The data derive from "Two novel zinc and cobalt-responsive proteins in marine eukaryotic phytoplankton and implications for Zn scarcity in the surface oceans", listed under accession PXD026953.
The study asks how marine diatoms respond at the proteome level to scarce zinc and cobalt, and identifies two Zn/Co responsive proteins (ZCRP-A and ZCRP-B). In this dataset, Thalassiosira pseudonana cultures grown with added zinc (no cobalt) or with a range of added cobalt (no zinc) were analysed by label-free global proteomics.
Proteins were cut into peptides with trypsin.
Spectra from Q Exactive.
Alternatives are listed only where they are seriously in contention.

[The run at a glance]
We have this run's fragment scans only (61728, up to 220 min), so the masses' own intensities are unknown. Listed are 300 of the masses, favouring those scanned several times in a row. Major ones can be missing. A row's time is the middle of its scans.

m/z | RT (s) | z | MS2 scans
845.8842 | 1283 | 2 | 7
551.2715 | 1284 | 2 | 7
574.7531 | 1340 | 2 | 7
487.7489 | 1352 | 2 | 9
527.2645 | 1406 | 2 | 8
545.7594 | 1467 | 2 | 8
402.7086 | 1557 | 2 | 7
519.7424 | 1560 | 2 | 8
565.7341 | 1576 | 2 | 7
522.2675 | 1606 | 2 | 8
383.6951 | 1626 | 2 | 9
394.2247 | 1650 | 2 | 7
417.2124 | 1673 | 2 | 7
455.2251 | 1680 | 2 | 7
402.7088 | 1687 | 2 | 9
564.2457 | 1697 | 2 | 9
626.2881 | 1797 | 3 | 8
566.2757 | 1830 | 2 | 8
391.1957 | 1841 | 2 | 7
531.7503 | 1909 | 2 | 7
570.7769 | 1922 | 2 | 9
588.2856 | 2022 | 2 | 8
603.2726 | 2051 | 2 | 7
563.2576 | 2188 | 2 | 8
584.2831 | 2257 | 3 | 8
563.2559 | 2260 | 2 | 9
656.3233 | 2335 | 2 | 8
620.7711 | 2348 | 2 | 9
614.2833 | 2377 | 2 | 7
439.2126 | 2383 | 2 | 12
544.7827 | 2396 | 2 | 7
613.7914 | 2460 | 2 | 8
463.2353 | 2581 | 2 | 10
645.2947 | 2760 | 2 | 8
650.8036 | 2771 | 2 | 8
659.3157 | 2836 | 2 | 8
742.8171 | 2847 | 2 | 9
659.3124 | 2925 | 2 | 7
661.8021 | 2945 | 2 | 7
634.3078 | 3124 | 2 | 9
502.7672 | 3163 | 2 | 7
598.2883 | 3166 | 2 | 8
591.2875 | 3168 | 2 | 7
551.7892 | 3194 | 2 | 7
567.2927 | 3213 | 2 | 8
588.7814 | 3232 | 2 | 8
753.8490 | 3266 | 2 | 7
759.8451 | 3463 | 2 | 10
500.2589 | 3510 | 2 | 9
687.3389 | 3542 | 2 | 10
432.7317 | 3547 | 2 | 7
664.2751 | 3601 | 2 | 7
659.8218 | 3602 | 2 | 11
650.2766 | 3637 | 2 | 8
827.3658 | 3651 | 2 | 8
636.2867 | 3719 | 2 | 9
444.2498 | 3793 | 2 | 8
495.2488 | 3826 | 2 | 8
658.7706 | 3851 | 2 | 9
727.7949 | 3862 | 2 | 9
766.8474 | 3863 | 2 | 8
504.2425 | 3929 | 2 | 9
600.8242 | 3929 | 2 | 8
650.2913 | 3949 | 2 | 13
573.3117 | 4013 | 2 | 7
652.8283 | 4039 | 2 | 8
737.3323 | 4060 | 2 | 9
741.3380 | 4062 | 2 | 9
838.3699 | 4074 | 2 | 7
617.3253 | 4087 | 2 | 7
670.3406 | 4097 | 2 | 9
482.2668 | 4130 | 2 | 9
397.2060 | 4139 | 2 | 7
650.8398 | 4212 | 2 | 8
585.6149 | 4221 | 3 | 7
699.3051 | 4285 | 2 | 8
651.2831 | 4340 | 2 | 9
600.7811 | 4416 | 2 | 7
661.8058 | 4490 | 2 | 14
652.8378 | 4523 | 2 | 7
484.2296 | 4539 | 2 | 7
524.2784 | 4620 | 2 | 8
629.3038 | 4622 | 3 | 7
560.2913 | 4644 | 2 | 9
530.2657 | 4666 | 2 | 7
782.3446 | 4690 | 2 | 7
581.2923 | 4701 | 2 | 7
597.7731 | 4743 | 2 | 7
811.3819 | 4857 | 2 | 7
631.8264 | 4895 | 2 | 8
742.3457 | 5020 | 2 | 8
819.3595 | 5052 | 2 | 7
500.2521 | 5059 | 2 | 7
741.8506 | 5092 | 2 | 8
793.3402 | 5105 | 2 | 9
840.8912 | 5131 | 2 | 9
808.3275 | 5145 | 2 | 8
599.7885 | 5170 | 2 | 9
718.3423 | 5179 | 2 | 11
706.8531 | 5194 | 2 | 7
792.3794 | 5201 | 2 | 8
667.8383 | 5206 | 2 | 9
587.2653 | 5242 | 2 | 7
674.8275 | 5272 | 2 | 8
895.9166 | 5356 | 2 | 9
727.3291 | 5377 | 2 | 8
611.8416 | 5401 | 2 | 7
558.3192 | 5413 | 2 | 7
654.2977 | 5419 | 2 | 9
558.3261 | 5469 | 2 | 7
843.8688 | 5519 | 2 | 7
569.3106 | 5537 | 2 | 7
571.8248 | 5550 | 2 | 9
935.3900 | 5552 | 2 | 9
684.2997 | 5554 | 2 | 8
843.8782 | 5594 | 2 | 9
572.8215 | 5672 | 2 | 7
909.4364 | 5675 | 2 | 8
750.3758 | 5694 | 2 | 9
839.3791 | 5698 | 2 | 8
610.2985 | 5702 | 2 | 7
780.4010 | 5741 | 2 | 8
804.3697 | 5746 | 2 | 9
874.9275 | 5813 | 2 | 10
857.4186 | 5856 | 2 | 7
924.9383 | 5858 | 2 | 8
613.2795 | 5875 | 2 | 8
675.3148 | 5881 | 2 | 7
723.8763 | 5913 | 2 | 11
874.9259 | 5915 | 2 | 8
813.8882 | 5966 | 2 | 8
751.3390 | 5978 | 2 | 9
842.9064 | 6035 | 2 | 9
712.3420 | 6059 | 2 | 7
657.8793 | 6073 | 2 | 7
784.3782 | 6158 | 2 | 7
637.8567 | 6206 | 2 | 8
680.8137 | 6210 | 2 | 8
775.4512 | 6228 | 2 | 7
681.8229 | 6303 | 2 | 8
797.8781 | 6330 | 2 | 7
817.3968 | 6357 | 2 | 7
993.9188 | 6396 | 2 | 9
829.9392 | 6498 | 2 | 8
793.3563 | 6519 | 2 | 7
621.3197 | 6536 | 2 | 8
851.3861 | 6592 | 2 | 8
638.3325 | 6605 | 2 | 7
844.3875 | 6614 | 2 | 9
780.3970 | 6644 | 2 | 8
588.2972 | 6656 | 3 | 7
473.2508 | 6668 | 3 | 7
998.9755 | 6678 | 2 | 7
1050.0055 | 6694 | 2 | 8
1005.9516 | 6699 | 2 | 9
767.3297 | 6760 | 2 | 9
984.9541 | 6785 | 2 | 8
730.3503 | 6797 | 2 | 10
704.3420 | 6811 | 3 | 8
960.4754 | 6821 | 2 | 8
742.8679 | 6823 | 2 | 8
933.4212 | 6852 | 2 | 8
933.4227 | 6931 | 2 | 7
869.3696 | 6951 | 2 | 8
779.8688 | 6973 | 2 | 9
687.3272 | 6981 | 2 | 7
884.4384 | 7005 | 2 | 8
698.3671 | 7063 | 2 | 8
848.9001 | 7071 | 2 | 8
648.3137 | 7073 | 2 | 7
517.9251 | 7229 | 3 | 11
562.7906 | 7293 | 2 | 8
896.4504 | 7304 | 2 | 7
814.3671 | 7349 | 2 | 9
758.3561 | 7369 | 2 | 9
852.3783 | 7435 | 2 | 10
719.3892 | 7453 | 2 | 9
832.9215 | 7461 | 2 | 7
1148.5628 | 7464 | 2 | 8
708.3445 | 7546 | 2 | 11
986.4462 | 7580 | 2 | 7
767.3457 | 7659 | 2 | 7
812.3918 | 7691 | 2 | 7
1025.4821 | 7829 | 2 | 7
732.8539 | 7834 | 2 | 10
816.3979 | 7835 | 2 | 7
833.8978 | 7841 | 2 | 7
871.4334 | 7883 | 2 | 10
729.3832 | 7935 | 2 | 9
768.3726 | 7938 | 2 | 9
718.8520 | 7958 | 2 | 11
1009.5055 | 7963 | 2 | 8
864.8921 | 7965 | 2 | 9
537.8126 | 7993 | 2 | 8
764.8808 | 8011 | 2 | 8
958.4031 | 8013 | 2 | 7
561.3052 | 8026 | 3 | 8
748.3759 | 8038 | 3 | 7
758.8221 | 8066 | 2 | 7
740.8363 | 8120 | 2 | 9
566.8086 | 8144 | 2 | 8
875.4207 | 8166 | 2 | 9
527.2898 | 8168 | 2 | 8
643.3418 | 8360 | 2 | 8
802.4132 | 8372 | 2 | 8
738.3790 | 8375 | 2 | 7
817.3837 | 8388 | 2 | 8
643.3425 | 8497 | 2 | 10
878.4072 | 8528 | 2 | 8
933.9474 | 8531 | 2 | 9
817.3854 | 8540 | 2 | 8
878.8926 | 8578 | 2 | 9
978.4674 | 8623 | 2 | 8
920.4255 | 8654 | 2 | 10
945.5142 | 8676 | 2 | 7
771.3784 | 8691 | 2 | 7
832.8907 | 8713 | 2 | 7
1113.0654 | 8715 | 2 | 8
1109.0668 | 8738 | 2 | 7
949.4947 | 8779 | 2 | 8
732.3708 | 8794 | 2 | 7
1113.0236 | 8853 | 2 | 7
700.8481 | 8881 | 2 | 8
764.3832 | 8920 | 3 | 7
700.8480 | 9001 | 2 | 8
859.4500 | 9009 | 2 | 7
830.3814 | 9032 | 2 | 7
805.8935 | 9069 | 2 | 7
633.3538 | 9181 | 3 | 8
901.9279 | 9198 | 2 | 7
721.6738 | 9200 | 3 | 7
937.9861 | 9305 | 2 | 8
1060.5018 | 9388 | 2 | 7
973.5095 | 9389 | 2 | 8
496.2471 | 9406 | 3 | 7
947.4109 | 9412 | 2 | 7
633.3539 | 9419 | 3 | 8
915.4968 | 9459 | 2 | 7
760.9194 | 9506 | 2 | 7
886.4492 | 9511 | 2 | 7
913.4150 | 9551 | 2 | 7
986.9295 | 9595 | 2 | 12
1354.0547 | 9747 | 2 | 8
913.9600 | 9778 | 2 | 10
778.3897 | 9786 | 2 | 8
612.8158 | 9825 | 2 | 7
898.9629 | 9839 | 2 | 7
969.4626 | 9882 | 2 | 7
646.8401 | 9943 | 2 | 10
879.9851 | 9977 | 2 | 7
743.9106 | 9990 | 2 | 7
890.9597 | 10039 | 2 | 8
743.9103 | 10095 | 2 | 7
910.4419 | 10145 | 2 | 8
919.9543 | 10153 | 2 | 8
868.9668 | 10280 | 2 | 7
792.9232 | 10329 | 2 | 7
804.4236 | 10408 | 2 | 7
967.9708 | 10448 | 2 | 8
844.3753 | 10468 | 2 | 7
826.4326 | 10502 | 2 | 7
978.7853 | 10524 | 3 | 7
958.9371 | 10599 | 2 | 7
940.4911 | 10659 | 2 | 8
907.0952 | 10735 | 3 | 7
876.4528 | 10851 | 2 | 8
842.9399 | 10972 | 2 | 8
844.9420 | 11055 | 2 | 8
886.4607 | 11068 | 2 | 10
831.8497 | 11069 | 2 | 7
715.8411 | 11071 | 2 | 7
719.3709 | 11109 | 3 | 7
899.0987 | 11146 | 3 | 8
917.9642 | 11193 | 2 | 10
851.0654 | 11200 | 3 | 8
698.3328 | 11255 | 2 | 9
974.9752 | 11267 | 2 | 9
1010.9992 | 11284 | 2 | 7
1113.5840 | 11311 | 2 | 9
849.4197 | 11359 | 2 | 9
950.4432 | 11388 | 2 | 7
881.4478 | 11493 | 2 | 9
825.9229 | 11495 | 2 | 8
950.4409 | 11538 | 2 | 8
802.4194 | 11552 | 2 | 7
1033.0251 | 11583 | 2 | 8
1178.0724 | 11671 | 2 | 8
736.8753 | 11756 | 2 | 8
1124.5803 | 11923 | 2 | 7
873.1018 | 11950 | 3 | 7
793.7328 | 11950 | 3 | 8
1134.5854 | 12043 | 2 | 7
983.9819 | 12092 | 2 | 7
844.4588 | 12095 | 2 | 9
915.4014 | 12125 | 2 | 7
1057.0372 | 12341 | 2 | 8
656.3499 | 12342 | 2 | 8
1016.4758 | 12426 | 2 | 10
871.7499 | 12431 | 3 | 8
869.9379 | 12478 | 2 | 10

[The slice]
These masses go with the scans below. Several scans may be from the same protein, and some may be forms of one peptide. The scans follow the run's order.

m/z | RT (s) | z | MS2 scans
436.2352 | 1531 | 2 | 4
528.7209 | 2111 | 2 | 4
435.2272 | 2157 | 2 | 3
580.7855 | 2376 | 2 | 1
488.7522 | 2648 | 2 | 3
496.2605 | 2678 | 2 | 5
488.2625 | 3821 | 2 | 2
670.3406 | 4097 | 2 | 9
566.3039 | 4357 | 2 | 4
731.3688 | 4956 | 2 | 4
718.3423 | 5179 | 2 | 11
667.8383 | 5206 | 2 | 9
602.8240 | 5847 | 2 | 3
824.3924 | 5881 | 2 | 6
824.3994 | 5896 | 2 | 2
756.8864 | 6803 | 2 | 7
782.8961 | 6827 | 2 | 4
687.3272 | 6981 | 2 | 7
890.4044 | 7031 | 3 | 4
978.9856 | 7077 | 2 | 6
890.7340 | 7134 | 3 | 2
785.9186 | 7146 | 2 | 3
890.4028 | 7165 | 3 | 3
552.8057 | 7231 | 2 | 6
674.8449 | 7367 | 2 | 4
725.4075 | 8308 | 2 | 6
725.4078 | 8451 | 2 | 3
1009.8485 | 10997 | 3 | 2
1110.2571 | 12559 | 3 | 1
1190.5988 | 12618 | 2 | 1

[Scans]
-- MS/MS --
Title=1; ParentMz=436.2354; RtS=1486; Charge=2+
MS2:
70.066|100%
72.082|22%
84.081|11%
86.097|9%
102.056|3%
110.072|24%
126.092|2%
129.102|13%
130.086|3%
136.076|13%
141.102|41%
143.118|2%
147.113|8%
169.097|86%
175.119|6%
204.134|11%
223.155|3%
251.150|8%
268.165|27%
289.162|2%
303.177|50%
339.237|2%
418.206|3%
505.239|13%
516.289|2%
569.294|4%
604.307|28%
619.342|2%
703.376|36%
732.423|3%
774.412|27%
Assignments: y1 +R at 175.119, y2 +Q at 303.177, y3 +D at 418.206, y4 +S at 505.239, y5 +V at 604.307, y6 +V at 703.376, y7 +A at 774.412, b2 +PA at 169.097, b3 +V at 268.165, b6 +VSD at 569.294, a2 at 141.102, P immonium at 70.066, V immonium at 72.082
Proposed peptide: PAVVSDQR (0.99)
From: 60S ribosomal protein L6 (RL6, B8CBR7, Thalassiosira pseudonana)

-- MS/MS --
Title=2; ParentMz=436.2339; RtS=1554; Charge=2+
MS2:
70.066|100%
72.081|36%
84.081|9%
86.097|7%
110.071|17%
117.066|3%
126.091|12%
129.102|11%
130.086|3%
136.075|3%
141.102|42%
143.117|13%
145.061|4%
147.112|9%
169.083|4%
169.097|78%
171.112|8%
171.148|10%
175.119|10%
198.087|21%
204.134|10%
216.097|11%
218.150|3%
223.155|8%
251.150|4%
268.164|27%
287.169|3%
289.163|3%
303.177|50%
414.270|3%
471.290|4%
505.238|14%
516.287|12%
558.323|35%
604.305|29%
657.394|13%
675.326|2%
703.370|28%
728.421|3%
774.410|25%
The same precursor as scan 1. The peaks in common include that scan's b2, b3, y1, y2, y4, y5, y6 and y7.
Assignments: y1 +R at 175.119, y2 +Q at 303.177, y4 +SD at 505.238, y5 +V at 604.305, y6 +V at 703.370, y7 +A at 774.410, b2 +PA at 169.097, b3 +V at 268.164, a2 at 141.102, internal AV-28 at 143.117, internal AV at 171.112, P immonium at 70.066, V immonium at 72.081
Proposed peptide: PAVVSDQR (0.99)
From: 60S ribosomal protein L6 (RL6, B8CBR7, Thalassiosira pseudonana)

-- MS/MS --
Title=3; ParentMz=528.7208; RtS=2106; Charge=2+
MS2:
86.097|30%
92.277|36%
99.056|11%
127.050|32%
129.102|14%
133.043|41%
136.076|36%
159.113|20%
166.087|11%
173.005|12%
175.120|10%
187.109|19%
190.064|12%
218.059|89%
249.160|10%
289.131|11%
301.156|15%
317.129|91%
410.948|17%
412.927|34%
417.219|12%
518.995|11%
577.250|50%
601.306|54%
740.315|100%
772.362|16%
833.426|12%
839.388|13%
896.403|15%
Assignments: y1 +R at 175.120, y4 +NAG at 417.219, y5 +C(cam) at 577.250, y5(2+) at 289.131, y6 +Y at 740.315, y7 +V at 839.388, y8 +G at 896.403, b2 +C(cam)G at 218.059, b3 +V at 317.129, a1 at 133.043, a2 at 190.064, Y immonium at 136.076
Proposed peptide: C(cam)GVYC(cam)NAGR (0.99)
From: Glutamine--fructose-6-phosphate aminotransferase [isomerizing] (THAPSDRAFT_39696, B8BVN5, Thalassiosira pseudonana)

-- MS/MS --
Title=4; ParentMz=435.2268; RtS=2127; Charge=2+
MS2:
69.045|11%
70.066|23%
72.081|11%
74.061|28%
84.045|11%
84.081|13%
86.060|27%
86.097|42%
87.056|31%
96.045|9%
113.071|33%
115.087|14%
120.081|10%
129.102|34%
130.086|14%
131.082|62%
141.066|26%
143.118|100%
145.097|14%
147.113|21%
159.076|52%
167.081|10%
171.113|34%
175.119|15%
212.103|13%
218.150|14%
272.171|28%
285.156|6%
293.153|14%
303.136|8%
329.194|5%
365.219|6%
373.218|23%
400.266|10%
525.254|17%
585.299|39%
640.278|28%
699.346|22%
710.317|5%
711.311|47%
Assignments: y1 +R at 175.119, y2 +P at 272.171, y3 +T at 373.218, y5 +PD at 585.299, y5(2+) at 293.153, y6 +N at 699.346, b2 +GI at 171.113, b3 +N at 285.156, a2 at 143.118, P immonium at 70.066, T immonium at 74.061, L/I immonium at 86.097, N immonium at 87.056
Proposed peptide: GINPDTPR (0.99)
From: Glutamine--fructose-6-phosphate aminotransferase [isomerizing] (THAPSDRAFT_39696, B8BVN5, Thalassiosira pseudonana)

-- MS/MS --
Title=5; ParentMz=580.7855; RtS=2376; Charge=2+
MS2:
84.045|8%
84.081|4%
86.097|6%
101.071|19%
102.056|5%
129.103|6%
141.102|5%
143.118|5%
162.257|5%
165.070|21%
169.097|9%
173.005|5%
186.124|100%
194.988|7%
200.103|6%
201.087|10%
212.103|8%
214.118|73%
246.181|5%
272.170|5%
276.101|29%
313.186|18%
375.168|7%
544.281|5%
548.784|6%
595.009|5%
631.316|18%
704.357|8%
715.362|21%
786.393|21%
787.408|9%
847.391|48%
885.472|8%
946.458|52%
Assignments: y2 +VK at 246.181, y6 at 715.362, y7 +A at 786.393, y8 +V at 885.472, b2 +M(ox)Q at 276.101, b3 +V at 375.168, y1-18 at 129.103, b2-64 at 212.103, precursor-64(2+) at 548.784, E-18 immonium at 84.045, K-17 immonium at 84.081, Q immonium at 101.071, E immonium at 102.056
Proposed peptide: M(ox)QVAPDQEVK (0.85)
From: Glutamine--fructose-6-phosphate aminotransferase [isomerizing] (THAPSDRAFT_39696, B8BVN5, Thalassiosira pseudonana)
Probable co-eluting peptide: NVVSESSANPR/2 at m/z 580.29, with b2 at 214.118, y2 at 272.170, b3 at 313.186, y5 at 544.281, y6 at 631.316, y8 at 847.391, y9 at 946.458

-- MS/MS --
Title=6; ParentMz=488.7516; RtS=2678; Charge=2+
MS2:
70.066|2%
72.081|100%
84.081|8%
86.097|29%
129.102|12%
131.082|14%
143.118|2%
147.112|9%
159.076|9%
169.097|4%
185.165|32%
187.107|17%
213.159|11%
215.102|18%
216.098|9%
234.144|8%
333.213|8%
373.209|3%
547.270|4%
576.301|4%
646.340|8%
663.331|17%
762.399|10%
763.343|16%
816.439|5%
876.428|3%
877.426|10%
Assignments: y1 +K at 147.112, y2 +S at 234.144, y3 +V at 333.213, y6 +GAD at 576.301, y7 +S at 663.331, y8 +V at 762.399, y9 +D at 877.426, b2 +VD at 215.102, y1-18 at 129.102, a2 at 187.107, internal SGA at 216.098, V immonium at 72.081, K-17 immonium at 84.081
Proposed peptide: VDVSGADVSK (0.99)
From: 60S ribosomal protein L6 (RL6, B8CBR7, Thalassiosira pseudonana)

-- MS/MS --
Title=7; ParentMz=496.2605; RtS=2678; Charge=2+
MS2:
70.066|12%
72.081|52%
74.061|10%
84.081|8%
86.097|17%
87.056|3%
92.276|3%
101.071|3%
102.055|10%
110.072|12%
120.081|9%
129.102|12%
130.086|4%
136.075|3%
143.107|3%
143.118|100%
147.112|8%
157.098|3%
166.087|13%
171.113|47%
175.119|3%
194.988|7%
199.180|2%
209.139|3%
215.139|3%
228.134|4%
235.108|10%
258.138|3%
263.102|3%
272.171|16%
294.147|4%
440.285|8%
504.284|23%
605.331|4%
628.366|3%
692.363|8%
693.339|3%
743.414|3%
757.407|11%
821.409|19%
Assignments: y1 +K at 147.112, y2 +M(ox) at 294.147, y4 +PL at 504.284, y5 +T at 605.331, y6 +S at 692.363, y7 +E at 821.409, b2 +AV at 171.113, y1-18 at 129.102, y1-17 at 130.086, y4-64 at 440.285, y6-64 at 628.366, y7-64 at 757.407, a2 at 143.118, P immonium at 70.066, V immonium at 72.081, T immonium at 74.061, K-17 immonium at 84.081, L/I immonium at 86.097, E immonium at 102.055
Proposed peptide: AVESTPLM(ox)K (0.99)
From: 60S ribosomal protein L6 (RL6, B8CBR7, Thalassiosira pseudonana)

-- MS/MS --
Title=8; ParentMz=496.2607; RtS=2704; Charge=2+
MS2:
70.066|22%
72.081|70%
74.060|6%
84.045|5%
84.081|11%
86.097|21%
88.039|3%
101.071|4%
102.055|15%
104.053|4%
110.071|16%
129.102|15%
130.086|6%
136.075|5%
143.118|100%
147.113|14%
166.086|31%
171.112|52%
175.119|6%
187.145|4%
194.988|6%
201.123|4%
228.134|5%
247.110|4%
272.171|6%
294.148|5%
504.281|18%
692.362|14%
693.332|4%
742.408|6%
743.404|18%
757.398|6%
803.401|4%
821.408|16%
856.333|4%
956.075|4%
Same precursor as scan 7 and at about the same time. The peaks in common include that scan's b2, y1, y2, y4, y6 and y7.
Assignments: y1 +K at 147.113, y2 +M(ox) at 294.148, y4 +PL at 504.281, y6 +ST at 692.362, y7 +E at 821.408, b2 +AV at 171.112, y1-18 at 129.102, y1-17 at 130.086, y7-18 at 803.401, a2 at 143.118, P immonium at 70.066, V immonium at 72.081, T immonium at 74.060, E-18 immonium at 84.045, K-17 immonium at 84.081, L/I immonium at 86.097, E immonium at 102.055, M immonium at 104.053
Proposed peptide: AVESTPLM(ox)K (0.99)
From: 60S ribosomal protein L6 (RL6, B8CBR7, Thalassiosira pseudonana)

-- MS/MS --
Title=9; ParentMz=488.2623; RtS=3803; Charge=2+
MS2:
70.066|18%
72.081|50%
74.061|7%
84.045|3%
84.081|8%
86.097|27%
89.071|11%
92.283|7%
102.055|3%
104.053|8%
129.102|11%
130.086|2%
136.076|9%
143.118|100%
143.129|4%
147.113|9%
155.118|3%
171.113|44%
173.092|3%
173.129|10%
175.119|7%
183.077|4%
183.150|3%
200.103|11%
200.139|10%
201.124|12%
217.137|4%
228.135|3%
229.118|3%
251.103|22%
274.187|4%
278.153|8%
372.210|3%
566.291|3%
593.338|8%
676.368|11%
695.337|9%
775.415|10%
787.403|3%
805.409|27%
Compared with scan 7, this peptide measures about 16.00 Da lighter. Recurring here: that scan's b2 and y1. Shifted by that mass: that scan's y2 to 278.153, y6 to 676.368, y7 to 805.409.
Assignments: y1 +K at 147.113, y2 +M at 278.153, y6 at 676.368, y7 +E at 805.409, b2 +AV at 171.113, y1-18 at 129.102, y1-17 at 130.086, y7-18 at 787.403, a2 at 143.118, internal VE-28 at 201.124, internal VE at 229.118, P immonium at 70.066, V immonium at 72.081, T immonium at 74.061, E-18 immonium at 84.045, K-17 immonium at 84.081, L/I immonium at 86.097, E immonium at 102.055, M immonium at 104.053
Proposed peptide: AVESTPLMK (0.95)
From: 60S ribosomal protein L6 (RL6, B8CBR7, Thalassiosira pseudonana)

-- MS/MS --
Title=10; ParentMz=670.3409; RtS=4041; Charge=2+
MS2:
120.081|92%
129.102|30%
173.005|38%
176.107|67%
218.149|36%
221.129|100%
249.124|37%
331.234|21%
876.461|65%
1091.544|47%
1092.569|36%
Assignments: y2 +AK at 218.149, y3 +I at 331.234, y8 at 876.461, y10 +SQ at 1091.544, b2 +FT at 249.124, y1-18 at 129.102, a2 at 221.129, F immonium at 120.081
Proposed peptide: FTSQTDTEVIAK (0.90)
From: Glutamine--fructose-6-phosphate aminotransferase [isomerizing] (THAPSDRAFT_39696, B8BVN5, Thalassiosira pseudonana)

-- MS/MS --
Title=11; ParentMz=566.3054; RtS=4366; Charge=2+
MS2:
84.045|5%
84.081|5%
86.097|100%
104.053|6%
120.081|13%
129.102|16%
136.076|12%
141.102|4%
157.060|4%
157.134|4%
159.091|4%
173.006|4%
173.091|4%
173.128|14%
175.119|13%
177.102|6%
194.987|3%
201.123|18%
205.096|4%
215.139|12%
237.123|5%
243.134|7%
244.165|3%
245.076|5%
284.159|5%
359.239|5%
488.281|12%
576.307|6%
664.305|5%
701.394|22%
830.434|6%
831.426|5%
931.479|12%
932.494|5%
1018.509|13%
Assignments: y1 +R at 175.119, y3 +LA at 359.239, y4 +E at 488.281, y6 +NV at 701.394, y7 +E at 830.434, y8 +T at 931.479, y9 +S at 1018.509, b2 +IS at 201.123, b3-18 at 284.159, a2 at 173.128, internal EL-28 at 215.139, internal EL at 243.134, E-18 immonium at 84.045, L/I immonium at 86.097
Proposed peptide: ISTENVELAR (0.99)
From: Proteasome subunit alpha type (PSA5, B8CCQ3, Thalassiosira pseudonana)

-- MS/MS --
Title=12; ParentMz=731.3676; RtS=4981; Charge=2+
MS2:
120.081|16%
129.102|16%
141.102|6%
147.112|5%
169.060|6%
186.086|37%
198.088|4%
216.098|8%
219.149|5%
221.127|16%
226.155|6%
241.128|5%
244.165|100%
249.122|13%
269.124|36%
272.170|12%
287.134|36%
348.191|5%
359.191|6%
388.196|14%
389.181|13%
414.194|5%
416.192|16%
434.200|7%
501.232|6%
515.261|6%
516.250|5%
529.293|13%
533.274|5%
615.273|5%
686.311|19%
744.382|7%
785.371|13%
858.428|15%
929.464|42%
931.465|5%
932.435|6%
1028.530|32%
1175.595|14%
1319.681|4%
Assignments: y1 +K at 147.112, y2 +P at 244.165, y3 +D at 359.191, y5 +GL at 529.293, y7 +SQ at 744.382, y8 +N at 858.428, y9 +A at 929.464, y10 +V at 1028.530, y11 +F at 1175.595, b2 +AN at 186.086, b3 +T at 287.134, b4 +F at 434.200, b5 +V at 533.274, y1-18 at 129.102, y2-18 at 226.155, b2-17 at 169.060, b3-18 at 269.124, b4-18 at 416.192, b5-18 at 515.261, b5-17 at 516.250, internal NT-18 at 198.088, internal NT at 216.098, internal TF-28 at 221.127, internal TF at 249.122, internal TFV at 348.191, internal QGLD at 414.194, F immonium at 120.081
Proposed peptide: ANTFVANSQGLDPK (0.99)
From: Malate dehydrogenase (MDH1, B8BQC2, Thalassiosira pseudonana)

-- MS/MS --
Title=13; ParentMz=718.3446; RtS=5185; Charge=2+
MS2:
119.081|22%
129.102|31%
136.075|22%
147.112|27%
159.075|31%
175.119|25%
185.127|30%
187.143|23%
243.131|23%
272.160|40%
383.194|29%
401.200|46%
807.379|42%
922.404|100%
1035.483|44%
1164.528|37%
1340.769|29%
Assignments: y1 +R at 175.119, y7 at 807.379, y8 +D at 922.404, y9 +I at 1035.483, y10 +E at 1164.528, b2 +TG at 159.075, b3 +L at 272.160, b4 +E at 401.200, b4-18 at 383.194, internal LE at 243.131
Proposed peptide: TGLEIDSTNVAC(cam)R (0.99)
From: STI1/HOP DP domain-containing protein (THAPSDRAFT_3416, B8BXQ9, Thalassiosira pseudonana)

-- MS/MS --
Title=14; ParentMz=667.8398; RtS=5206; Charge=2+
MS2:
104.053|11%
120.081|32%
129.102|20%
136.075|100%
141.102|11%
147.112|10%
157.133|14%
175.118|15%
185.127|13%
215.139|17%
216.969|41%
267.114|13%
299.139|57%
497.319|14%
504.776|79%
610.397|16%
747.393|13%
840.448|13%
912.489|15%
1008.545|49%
Assignments: y1 +K at 147.112, y4 +PRP at 497.319, y5 +I at 610.397, y7 +DD at 840.448, y9 +PA at 1008.545, y9(2+) at 504.776, y1-18 at 129.102, a2 at 299.139, Y immonium at 136.075
Proposed peptide: YYPADDIPRPK (0.99)
From: 60S ribosomal protein L6 (RL6, B8CBR7, Thalassiosira pseudonana)

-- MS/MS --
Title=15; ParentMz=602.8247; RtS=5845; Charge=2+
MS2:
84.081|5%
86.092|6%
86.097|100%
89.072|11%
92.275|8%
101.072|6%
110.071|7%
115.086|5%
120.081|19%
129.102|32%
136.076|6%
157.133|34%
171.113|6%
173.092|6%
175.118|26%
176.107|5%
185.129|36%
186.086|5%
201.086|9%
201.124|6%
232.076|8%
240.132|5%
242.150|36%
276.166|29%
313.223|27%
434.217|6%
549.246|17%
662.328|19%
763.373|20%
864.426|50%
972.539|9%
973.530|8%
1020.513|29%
Assignments: y1 +R at 175.118, y3 +VC(cam) at 434.217, y4 +D at 549.246, y5 +L at 662.328, y6 +T at 763.373, y7 +T at 864.426, y9 +GV at 1020.513, b2 +LA at 185.129, b3 +G at 242.150, a2 at 157.133, internal VT at 201.124, L/I immonium at 86.097
Proposed peptide: LAGVTTLDVC(cam)R (0.90)
From: Malate dehydrogenase (MDH1, B8BQC2, Thalassiosira pseudonana)

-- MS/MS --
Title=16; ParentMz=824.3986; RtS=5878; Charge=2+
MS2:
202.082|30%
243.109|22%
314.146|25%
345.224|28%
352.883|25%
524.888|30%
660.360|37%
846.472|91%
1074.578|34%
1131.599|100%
Assignments: y3 +AVR at 345.224, y6 +ESV at 660.360, y8 +SV at 846.472, y10 +DL at 1074.578, y11 +G at 1131.599, b2 +SN at 202.082
Proposed peptide: SNGEEGDLSVESVAVR (0.90)
From: Mitochondrial glyco protein (THAPSDRAFT_23655, B8C6B4, Thalassiosira pseudonana)

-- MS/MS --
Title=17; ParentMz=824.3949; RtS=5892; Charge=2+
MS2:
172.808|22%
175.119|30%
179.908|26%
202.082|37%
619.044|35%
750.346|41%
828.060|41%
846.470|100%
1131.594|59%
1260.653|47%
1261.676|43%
The same precursor as scan 16 and at about the same time. Shared peaks include that scan's b2, y8 and y11.
Assignments: y1 +R at 175.119, y8 at 846.470, y11 +GDL at 1131.594, y12 +E at 1260.653, b2 +SN at 202.082
Proposed peptide: SNGEEGDLSVESVAVR (0.90)
From: Mitochondrial glyco protein (THAPSDRAFT_23655, B8C6B4, Thalassiosira pseudonana)

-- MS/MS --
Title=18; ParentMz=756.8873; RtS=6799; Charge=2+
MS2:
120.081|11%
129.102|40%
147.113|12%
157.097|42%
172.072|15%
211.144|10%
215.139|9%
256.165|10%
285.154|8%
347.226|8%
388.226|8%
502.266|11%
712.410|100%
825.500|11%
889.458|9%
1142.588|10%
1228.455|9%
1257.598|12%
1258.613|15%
Assignments: y3 +VNR at 388.226, y4 +N at 502.266, y6 +PL at 712.410, y7 +L at 825.500, y10 +SDD at 1142.588, y11 +D at 1257.598, b2 +GV at 157.097, b3 +V at 256.165, a2 at 129.102, internal LP at 211.144
Proposed peptide: GVVDSDDLPLNVNR (0.99)
From: Heat shock protein Hsp90 (THAPSDRAFT_22766, B8C311, Thalassiosira pseudonana)

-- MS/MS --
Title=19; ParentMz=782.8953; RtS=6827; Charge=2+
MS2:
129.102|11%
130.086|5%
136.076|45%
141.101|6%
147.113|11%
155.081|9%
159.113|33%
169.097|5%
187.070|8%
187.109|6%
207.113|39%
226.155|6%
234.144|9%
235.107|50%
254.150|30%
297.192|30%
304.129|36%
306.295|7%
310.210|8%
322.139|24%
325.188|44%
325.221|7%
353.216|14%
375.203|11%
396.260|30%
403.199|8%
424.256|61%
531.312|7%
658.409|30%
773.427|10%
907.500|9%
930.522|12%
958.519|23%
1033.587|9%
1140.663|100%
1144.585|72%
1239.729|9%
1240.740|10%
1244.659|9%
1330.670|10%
Assignments: y1 +K at 147.113, y6 at 658.409, y9 +NAD at 958.519, y11 +GE at 1144.585, y13 +SV at 1330.670, b2 +YA at 235.107, b3 +S at 322.139, y1-18 at 129.102, y1-17 at 130.086, b3-18 at 304.129, b4-18 at 403.199, a2 at 207.113, internal SV-28 at 159.113, internal SV-18 at 169.097, internal GE at 187.070, internal SV at 187.109, Y immonium at 136.076
Proposed peptide: YASVGENADGLELVK (0.99)
From: Glutamine--fructose-6-phosphate aminotransferase [isomerizing] (THAPSDRAFT_39696, B8BVN5, Thalassiosira pseudonana)

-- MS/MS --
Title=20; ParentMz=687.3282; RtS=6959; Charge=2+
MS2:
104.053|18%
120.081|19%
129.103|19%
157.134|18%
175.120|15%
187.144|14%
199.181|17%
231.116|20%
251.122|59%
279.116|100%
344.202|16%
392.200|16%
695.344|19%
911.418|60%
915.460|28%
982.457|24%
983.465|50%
Assignments: y1 +R at 175.120, y6 at 695.344, y8 +SE at 911.418, y9 +A at 982.457, b2 +MF at 279.116, b3 +I at 392.200, a2 at 251.122, M immonium at 104.053, F immonium at 120.081
Proposed peptide: MFIASETSAFNR (0.90)
From: Glutamine--fructose-6-phosphate aminotransferase [isomerizing] (THAPSDRAFT_39696, B8BVN5, Thalassiosira pseudonana)

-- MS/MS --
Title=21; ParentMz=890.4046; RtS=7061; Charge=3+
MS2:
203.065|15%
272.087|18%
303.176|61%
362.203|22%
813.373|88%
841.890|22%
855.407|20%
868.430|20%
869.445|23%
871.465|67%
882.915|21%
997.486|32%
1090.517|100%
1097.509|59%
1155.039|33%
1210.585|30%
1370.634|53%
Assignments: y2 +QR at 303.176, y8 at 871.465, y18(2+) at 997.486, y20(2+) +GE at 1090.517, y21(2+) +E at 1155.039, b2 +SD at 203.065, b3-18 at 272.087
Proposed peptide: SDSAEGEEEFFANDAAKPAVVSDQR (0.90)
From: 60S ribosomal protein L6 (RL6, B8CBR7, Thalassiosira pseudonana)

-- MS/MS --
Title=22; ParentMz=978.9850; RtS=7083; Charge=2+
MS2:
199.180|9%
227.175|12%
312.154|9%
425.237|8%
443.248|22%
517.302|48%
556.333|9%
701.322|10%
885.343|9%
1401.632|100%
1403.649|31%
Assignments: y5 at 517.302, y13 at 1401.632, y13(2+) at 701.322, b2 +LL at 227.175, b4 +ES at 443.248, b5 +L at 556.333, b4-18 at 425.237, a2 at 199.180
Proposed peptide: LLESLPEDEDAEVPSSVK (0.60)
From: Heat shock protein Hsp90 (THAPSDRAFT_22766, B8C311, Thalassiosira pseudonana), if the peptide is right

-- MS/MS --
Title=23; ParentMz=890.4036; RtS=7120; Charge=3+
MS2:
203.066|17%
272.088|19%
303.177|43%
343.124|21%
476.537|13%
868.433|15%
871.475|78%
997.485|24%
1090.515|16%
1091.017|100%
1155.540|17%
Same precursor as scan 21. Recurring here: that scan's b2, y2, y18(2+) and y20(2+).
Assignments: y2 +QR at 303.177, y16(2+) at 868.433, y18(2+) +EE at 997.485, y20(2+) +GE at 1090.515, b2 +SD at 203.066, b3-18 at 272.088, b4-18 at 343.124
Proposed peptide: SDSAEGEEEFFANDAAKPAVVSDQR (0.90)
From: 60S ribosomal protein L6 (RL6, B8CBR7, Thalassiosira pseudonana)

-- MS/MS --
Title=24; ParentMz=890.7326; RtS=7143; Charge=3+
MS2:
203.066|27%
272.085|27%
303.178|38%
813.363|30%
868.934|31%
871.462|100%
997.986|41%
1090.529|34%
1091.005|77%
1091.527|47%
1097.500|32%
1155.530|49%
Relative to scan 21, the neutral mass is about 0.98 Da heavier. The peaks in common include scan 21's b2, y2 and y8. Moved by the same mass, divided by the ion's charge: that scan's y20(2+) to 1091.005, y21(2+) to 1155.530.
Assignments: y2 +QR at 303.178, y8 at 871.462, y16(2+) at 868.934, y20(2+) at 1091.005, y21(2+) +E at 1155.530, b2 +SD at 203.066, b3-18 at 272.085
Proposed peptide: SDSAEGEEEFFAN(deam)DAAKPAVVSDQR (0.80)
From: 60S ribosomal protein L6 (RL6, B8CBR7, Thalassiosira pseudonana), if the peptide is right

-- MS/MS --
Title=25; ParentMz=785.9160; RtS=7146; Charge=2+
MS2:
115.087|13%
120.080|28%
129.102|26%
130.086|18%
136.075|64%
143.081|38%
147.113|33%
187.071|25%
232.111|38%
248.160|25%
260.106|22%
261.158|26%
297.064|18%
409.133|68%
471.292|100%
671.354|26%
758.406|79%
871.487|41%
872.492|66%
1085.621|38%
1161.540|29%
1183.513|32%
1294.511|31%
Assignments: y1 +K at 147.113, y2 +N at 261.158, y4 +PL at 471.292, y7 +SAE at 758.406, y8 +I at 871.487, y10 +TI at 1085.621, b2 +GE at 187.071, y1-18 at 129.102, y1-17 at 130.086
Proposed peptide: GEVEATIISAEPLNK (0.99)
From: Synthase of ATP synthase (THAPSDRAFT_29359, B8C8L2, Thalassiosira pseudonana)

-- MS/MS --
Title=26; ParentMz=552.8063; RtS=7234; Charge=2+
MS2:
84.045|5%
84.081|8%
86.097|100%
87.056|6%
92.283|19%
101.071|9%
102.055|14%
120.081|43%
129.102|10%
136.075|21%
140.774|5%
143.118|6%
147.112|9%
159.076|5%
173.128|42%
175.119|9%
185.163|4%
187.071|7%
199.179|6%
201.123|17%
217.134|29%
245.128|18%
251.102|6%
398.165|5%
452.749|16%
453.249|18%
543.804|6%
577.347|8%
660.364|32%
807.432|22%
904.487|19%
Assignments: none
Proposed peptide: not identified

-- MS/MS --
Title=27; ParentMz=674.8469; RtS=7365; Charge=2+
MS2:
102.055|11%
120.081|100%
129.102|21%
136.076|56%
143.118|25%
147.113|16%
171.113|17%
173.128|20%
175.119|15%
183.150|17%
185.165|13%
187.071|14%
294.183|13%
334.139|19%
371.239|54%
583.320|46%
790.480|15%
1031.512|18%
Assignments: y1 +R at 175.119, y3 +PV at 371.239, y5 +PD at 583.320, y9 at 1031.512, b2 +AV at 171.113, a2 at 143.118, internal GE at 187.071, internal FGE at 334.139, E immonium at 102.055, F immonium at 120.081, Y immonium at 136.076
Proposed peptide: AVFGEVYPDPVR (0.85)
From: Alanine--tRNA ligase (ALATS2, B8C356, Thalassiosira pseudonana)

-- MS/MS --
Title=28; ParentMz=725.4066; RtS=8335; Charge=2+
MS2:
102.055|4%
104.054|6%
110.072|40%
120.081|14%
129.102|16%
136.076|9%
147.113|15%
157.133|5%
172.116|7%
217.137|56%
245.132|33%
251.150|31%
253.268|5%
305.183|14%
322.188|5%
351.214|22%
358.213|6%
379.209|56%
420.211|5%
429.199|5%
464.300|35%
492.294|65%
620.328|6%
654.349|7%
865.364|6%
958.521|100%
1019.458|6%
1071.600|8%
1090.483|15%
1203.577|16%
Assignments: y1 +K at 147.113, y3 +GT at 305.183, y4 +D at 420.211, y6 +SL at 620.328, y10 at 958.521, y11 +L at 1071.600, b4 at 379.209, b5 +L at 492.294, y1-18 at 129.102, a4 at 351.214, a5 at 464.300, internal IH at 251.150, H immonium at 110.072
Proposed peptide: AGIHLPGAISLDGTK (0.90)
From: Fucoxanthin chlorophyll a/c protein 5 (Lhcf5, B8CEV5, Thalassiosira pseudonana)

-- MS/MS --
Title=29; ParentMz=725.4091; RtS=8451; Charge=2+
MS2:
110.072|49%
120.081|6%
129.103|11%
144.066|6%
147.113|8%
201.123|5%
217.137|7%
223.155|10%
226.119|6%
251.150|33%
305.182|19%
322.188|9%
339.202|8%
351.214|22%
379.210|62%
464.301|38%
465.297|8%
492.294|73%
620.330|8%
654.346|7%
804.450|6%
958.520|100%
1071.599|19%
Same precursor as scan 28, but 2 min later. Shared peaks include that scan's b4, b5, y1, y3, y6, y10 and y11.
Assignments: y1 +K at 147.113, y3 +GT at 305.182, y6 +SLD at 620.330, y8 +AI at 804.450, y10 +PG at 958.520, y11 +L at 1071.599, b4 at 379.210, b5 +L at 492.294, y1-18 at 129.103, a4 at 351.214, a5 at 464.301, internal IS at 201.123, internal IH-28 at 223.155, internal PGA at 226.119, internal IH at 251.150, internal LPGA at 339.202, H immonium at 110.072
Proposed peptide: AGIHLPGAISLDGTK (0.90)
From: Fucoxanthin chlorophyll a/c protein 5 (Lhcf5, B8CEV5, Thalassiosira pseudonana)

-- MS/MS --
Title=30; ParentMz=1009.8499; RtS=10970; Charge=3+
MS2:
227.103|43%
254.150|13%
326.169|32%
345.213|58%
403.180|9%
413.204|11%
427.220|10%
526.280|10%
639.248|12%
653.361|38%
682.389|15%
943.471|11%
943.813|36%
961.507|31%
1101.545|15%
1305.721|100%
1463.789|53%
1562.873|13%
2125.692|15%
Assignments: y3 +PTK at 345.213, y6 +SHI at 682.389, y13 at 1305.721, y13(2+) at 653.361, y15 +GT at 1463.789, y16 +V at 1562.873, b4 at 427.220, internal PE at 227.103, internal PGV at 254.150, internal PEV at 326.169, internal SPEV at 413.204
Proposed peptide: LSPEVSTLSC(cam)YDIVGTPGVAADLSHIPTK (0.90)
From: Malate dehydrogenase (MDH1, B8BQC2, Thalassiosira pseudonana)

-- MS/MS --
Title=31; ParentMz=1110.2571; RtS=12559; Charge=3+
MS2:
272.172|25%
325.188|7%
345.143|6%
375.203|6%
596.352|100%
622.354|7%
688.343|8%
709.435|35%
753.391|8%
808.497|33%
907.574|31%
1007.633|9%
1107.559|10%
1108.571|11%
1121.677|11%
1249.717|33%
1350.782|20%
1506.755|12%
Assignments: y2 +PR at 272.172, y6 at 596.352, y7 +I at 709.435, y8 +V at 808.497, y9 +V at 907.574, y11 +DV at 1121.677, y13 +GA at 1249.717, y14 +T at 1350.782, b6 at 622.354, b10 at 1107.559, y30-18(2+) at 1506.755, internal PVQ at 325.188, internal TGAD at 345.143, b10 13C at 1108.571
Proposed peptide: LPSPVQWPMAGNGGLEETLTGADVVVIPAGVPR with an M+1 precursor (0.75); else LPSPVQWPMAGN(deam)GGLEETLTGADVVVIPAGVPR (0.15)
From: Malate dehydrogenase (MDH1, B8BQC2, Thalassiosira pseudonana)

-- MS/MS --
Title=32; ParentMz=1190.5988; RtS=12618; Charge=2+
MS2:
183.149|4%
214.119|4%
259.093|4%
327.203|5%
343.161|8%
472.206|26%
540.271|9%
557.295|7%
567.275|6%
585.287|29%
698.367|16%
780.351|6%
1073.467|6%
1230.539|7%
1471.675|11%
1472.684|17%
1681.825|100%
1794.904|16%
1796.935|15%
Assignments: y10 at 1230.539, y13 +GAL at 1471.675, y15 +PL at 1681.825, y16 +L at 1794.904, b3 +GGV at 214.119, b4 +E at 343.161, b5 +E at 472.206, b6 +I at 585.287, b7 +L at 698.367, b6-18 at 567.275, a6 at 557.295, internal EE at 259.093, y13 13C at 1472.684
Proposed peptide: GGVEEILPLGALSAYEQGWFDK with an M+1 precursor (0.90)
From: Malate dehydrogenase (MDH1, B8BQC2, Thalassiosira pseudonana)

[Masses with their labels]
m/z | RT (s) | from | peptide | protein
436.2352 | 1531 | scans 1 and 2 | PAVVSDQR | RL6
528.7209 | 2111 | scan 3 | C(cam)GVYC(cam)NAGR | Glutamine--fructose-6-phosphate aminotransferase [isomerizing] (B8BVN5)
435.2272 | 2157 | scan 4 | GINPDTPR | Glutamine--fructose-6-phosphate aminotransferase [isomerizing] (B8BVN5)
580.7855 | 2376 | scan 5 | M(ox)QVAPDQEVK | Glutamine--fructose-6-phosphate aminotransferase [isomerizing] (B8BVN5)
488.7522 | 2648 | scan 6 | VDVSGADVSK | RL6
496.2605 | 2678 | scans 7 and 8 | AVESTPLM(ox)K | RL6
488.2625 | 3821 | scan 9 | AVESTPLMK | RL6
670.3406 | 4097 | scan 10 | FTSQTDTEVIAK | Glutamine--fructose-6-phosphate aminotransferase [isomerizing] (B8BVN5)
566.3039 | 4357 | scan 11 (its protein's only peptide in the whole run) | ISTENVELAR | PSA5 (rests on one peptide)
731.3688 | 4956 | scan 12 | ANTFVANSQGLDPK | MDH1
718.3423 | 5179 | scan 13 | TGLEIDSTNVAC(cam)R | STI1/HOP DP domain-containing protein (B8BXQ9)
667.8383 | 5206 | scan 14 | YYPADDIPRPK | RL6
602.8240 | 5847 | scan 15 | LAGVTTLDVC(cam)R | MDH1
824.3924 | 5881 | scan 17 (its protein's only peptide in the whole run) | SNGEEGDLSVESVAVR | Mitochondrial glyco protein (B8C6B4) (rests on one peptide)
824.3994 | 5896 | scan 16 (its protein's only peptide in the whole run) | SNGEEGDLSVESVAVR | Mitochondrial glyco protein (B8C6B4) (rests on one peptide)
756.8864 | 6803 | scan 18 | GVVDSDDLPLNVNR | Heat shock protein Hsp90 (B8C311)
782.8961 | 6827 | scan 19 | YASVGENADGLELVK | Glutamine--fructose-6-phosphate aminotransferase [isomerizing] (B8BVN5)
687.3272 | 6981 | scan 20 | MFIASETSAFNR | Glutamine--fructose-6-phosphate aminotransferase [isomerizing] (B8BVN5)
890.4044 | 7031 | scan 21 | SDSAEGEEEFFANDAAKPAVVSDQR | RL6
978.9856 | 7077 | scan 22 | LLESLPEDEDAEVPSSVK (uncertain) | Heat shock protein Hsp90 (B8C311), if the peptide is right
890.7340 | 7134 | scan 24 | SDSAEGEEEFFAN(deam)DAAKPAVVSDQR (uncertain) | RL6, if the peptide is right
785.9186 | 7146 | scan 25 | GEVEATIISAEPLNK | Synthase of ATP synthase (B8C8L2)
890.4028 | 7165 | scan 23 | SDSAEGEEEFFANDAAKPAVVSDQR | RL6
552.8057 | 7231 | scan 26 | unknown | -
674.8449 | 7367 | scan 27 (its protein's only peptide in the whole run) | AVFGEVYPDPVR | ALATS2 (rests on one peptide)
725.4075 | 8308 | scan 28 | AGIHLPGAISLDGTK | Lhcf5
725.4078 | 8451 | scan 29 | AGIHLPGAISLDGTK | Lhcf5
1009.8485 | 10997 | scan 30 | LSPEVSTLSC(cam)YDIVGTPGVAADLSHIPTK | MDH1
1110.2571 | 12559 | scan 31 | LPSPVQWPMAGNGGLEETLTGADVVVIPAGVPR with an M+1 precursor (uncertain) | MDH1
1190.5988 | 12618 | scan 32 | GGVEEILPLGALSAYEQGWFDK with an M+1 precursor | MDH1

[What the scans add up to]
- Scans 1, 2, 6, 7, 8, 9, 14, 21 and 23: 5 peptides of 60S ribosomal protein L6 (RL6, B8CBR7, Thalassiosira pseudonana). These scans cover residues 9-19, 92-101, 112-136 and 150-158 of its 178 residues. Scan 24 may belong here too.
- Scans 3, 4, 5, 10, 19 and 20: 6 peptides of Glutamine--fructose-6-phosphate aminotransferase [isomerizing] (THAPSDRAFT_39696, B8BVN5, Thalassiosira pseudonana). These scans cover residues 44-58, 122-133, 192-203, 231-240, 390-398 and 606-613 of its 622 residues.
- Scans 12, 15, 30, 31 and 32: 5 peptides of Malate dehydrogenase (MDH1, B8BQC2, Thalassiosira pseudonana). These scans cover residues 55-83, 90-122, 184-208 and 313-334 of its 352 residues.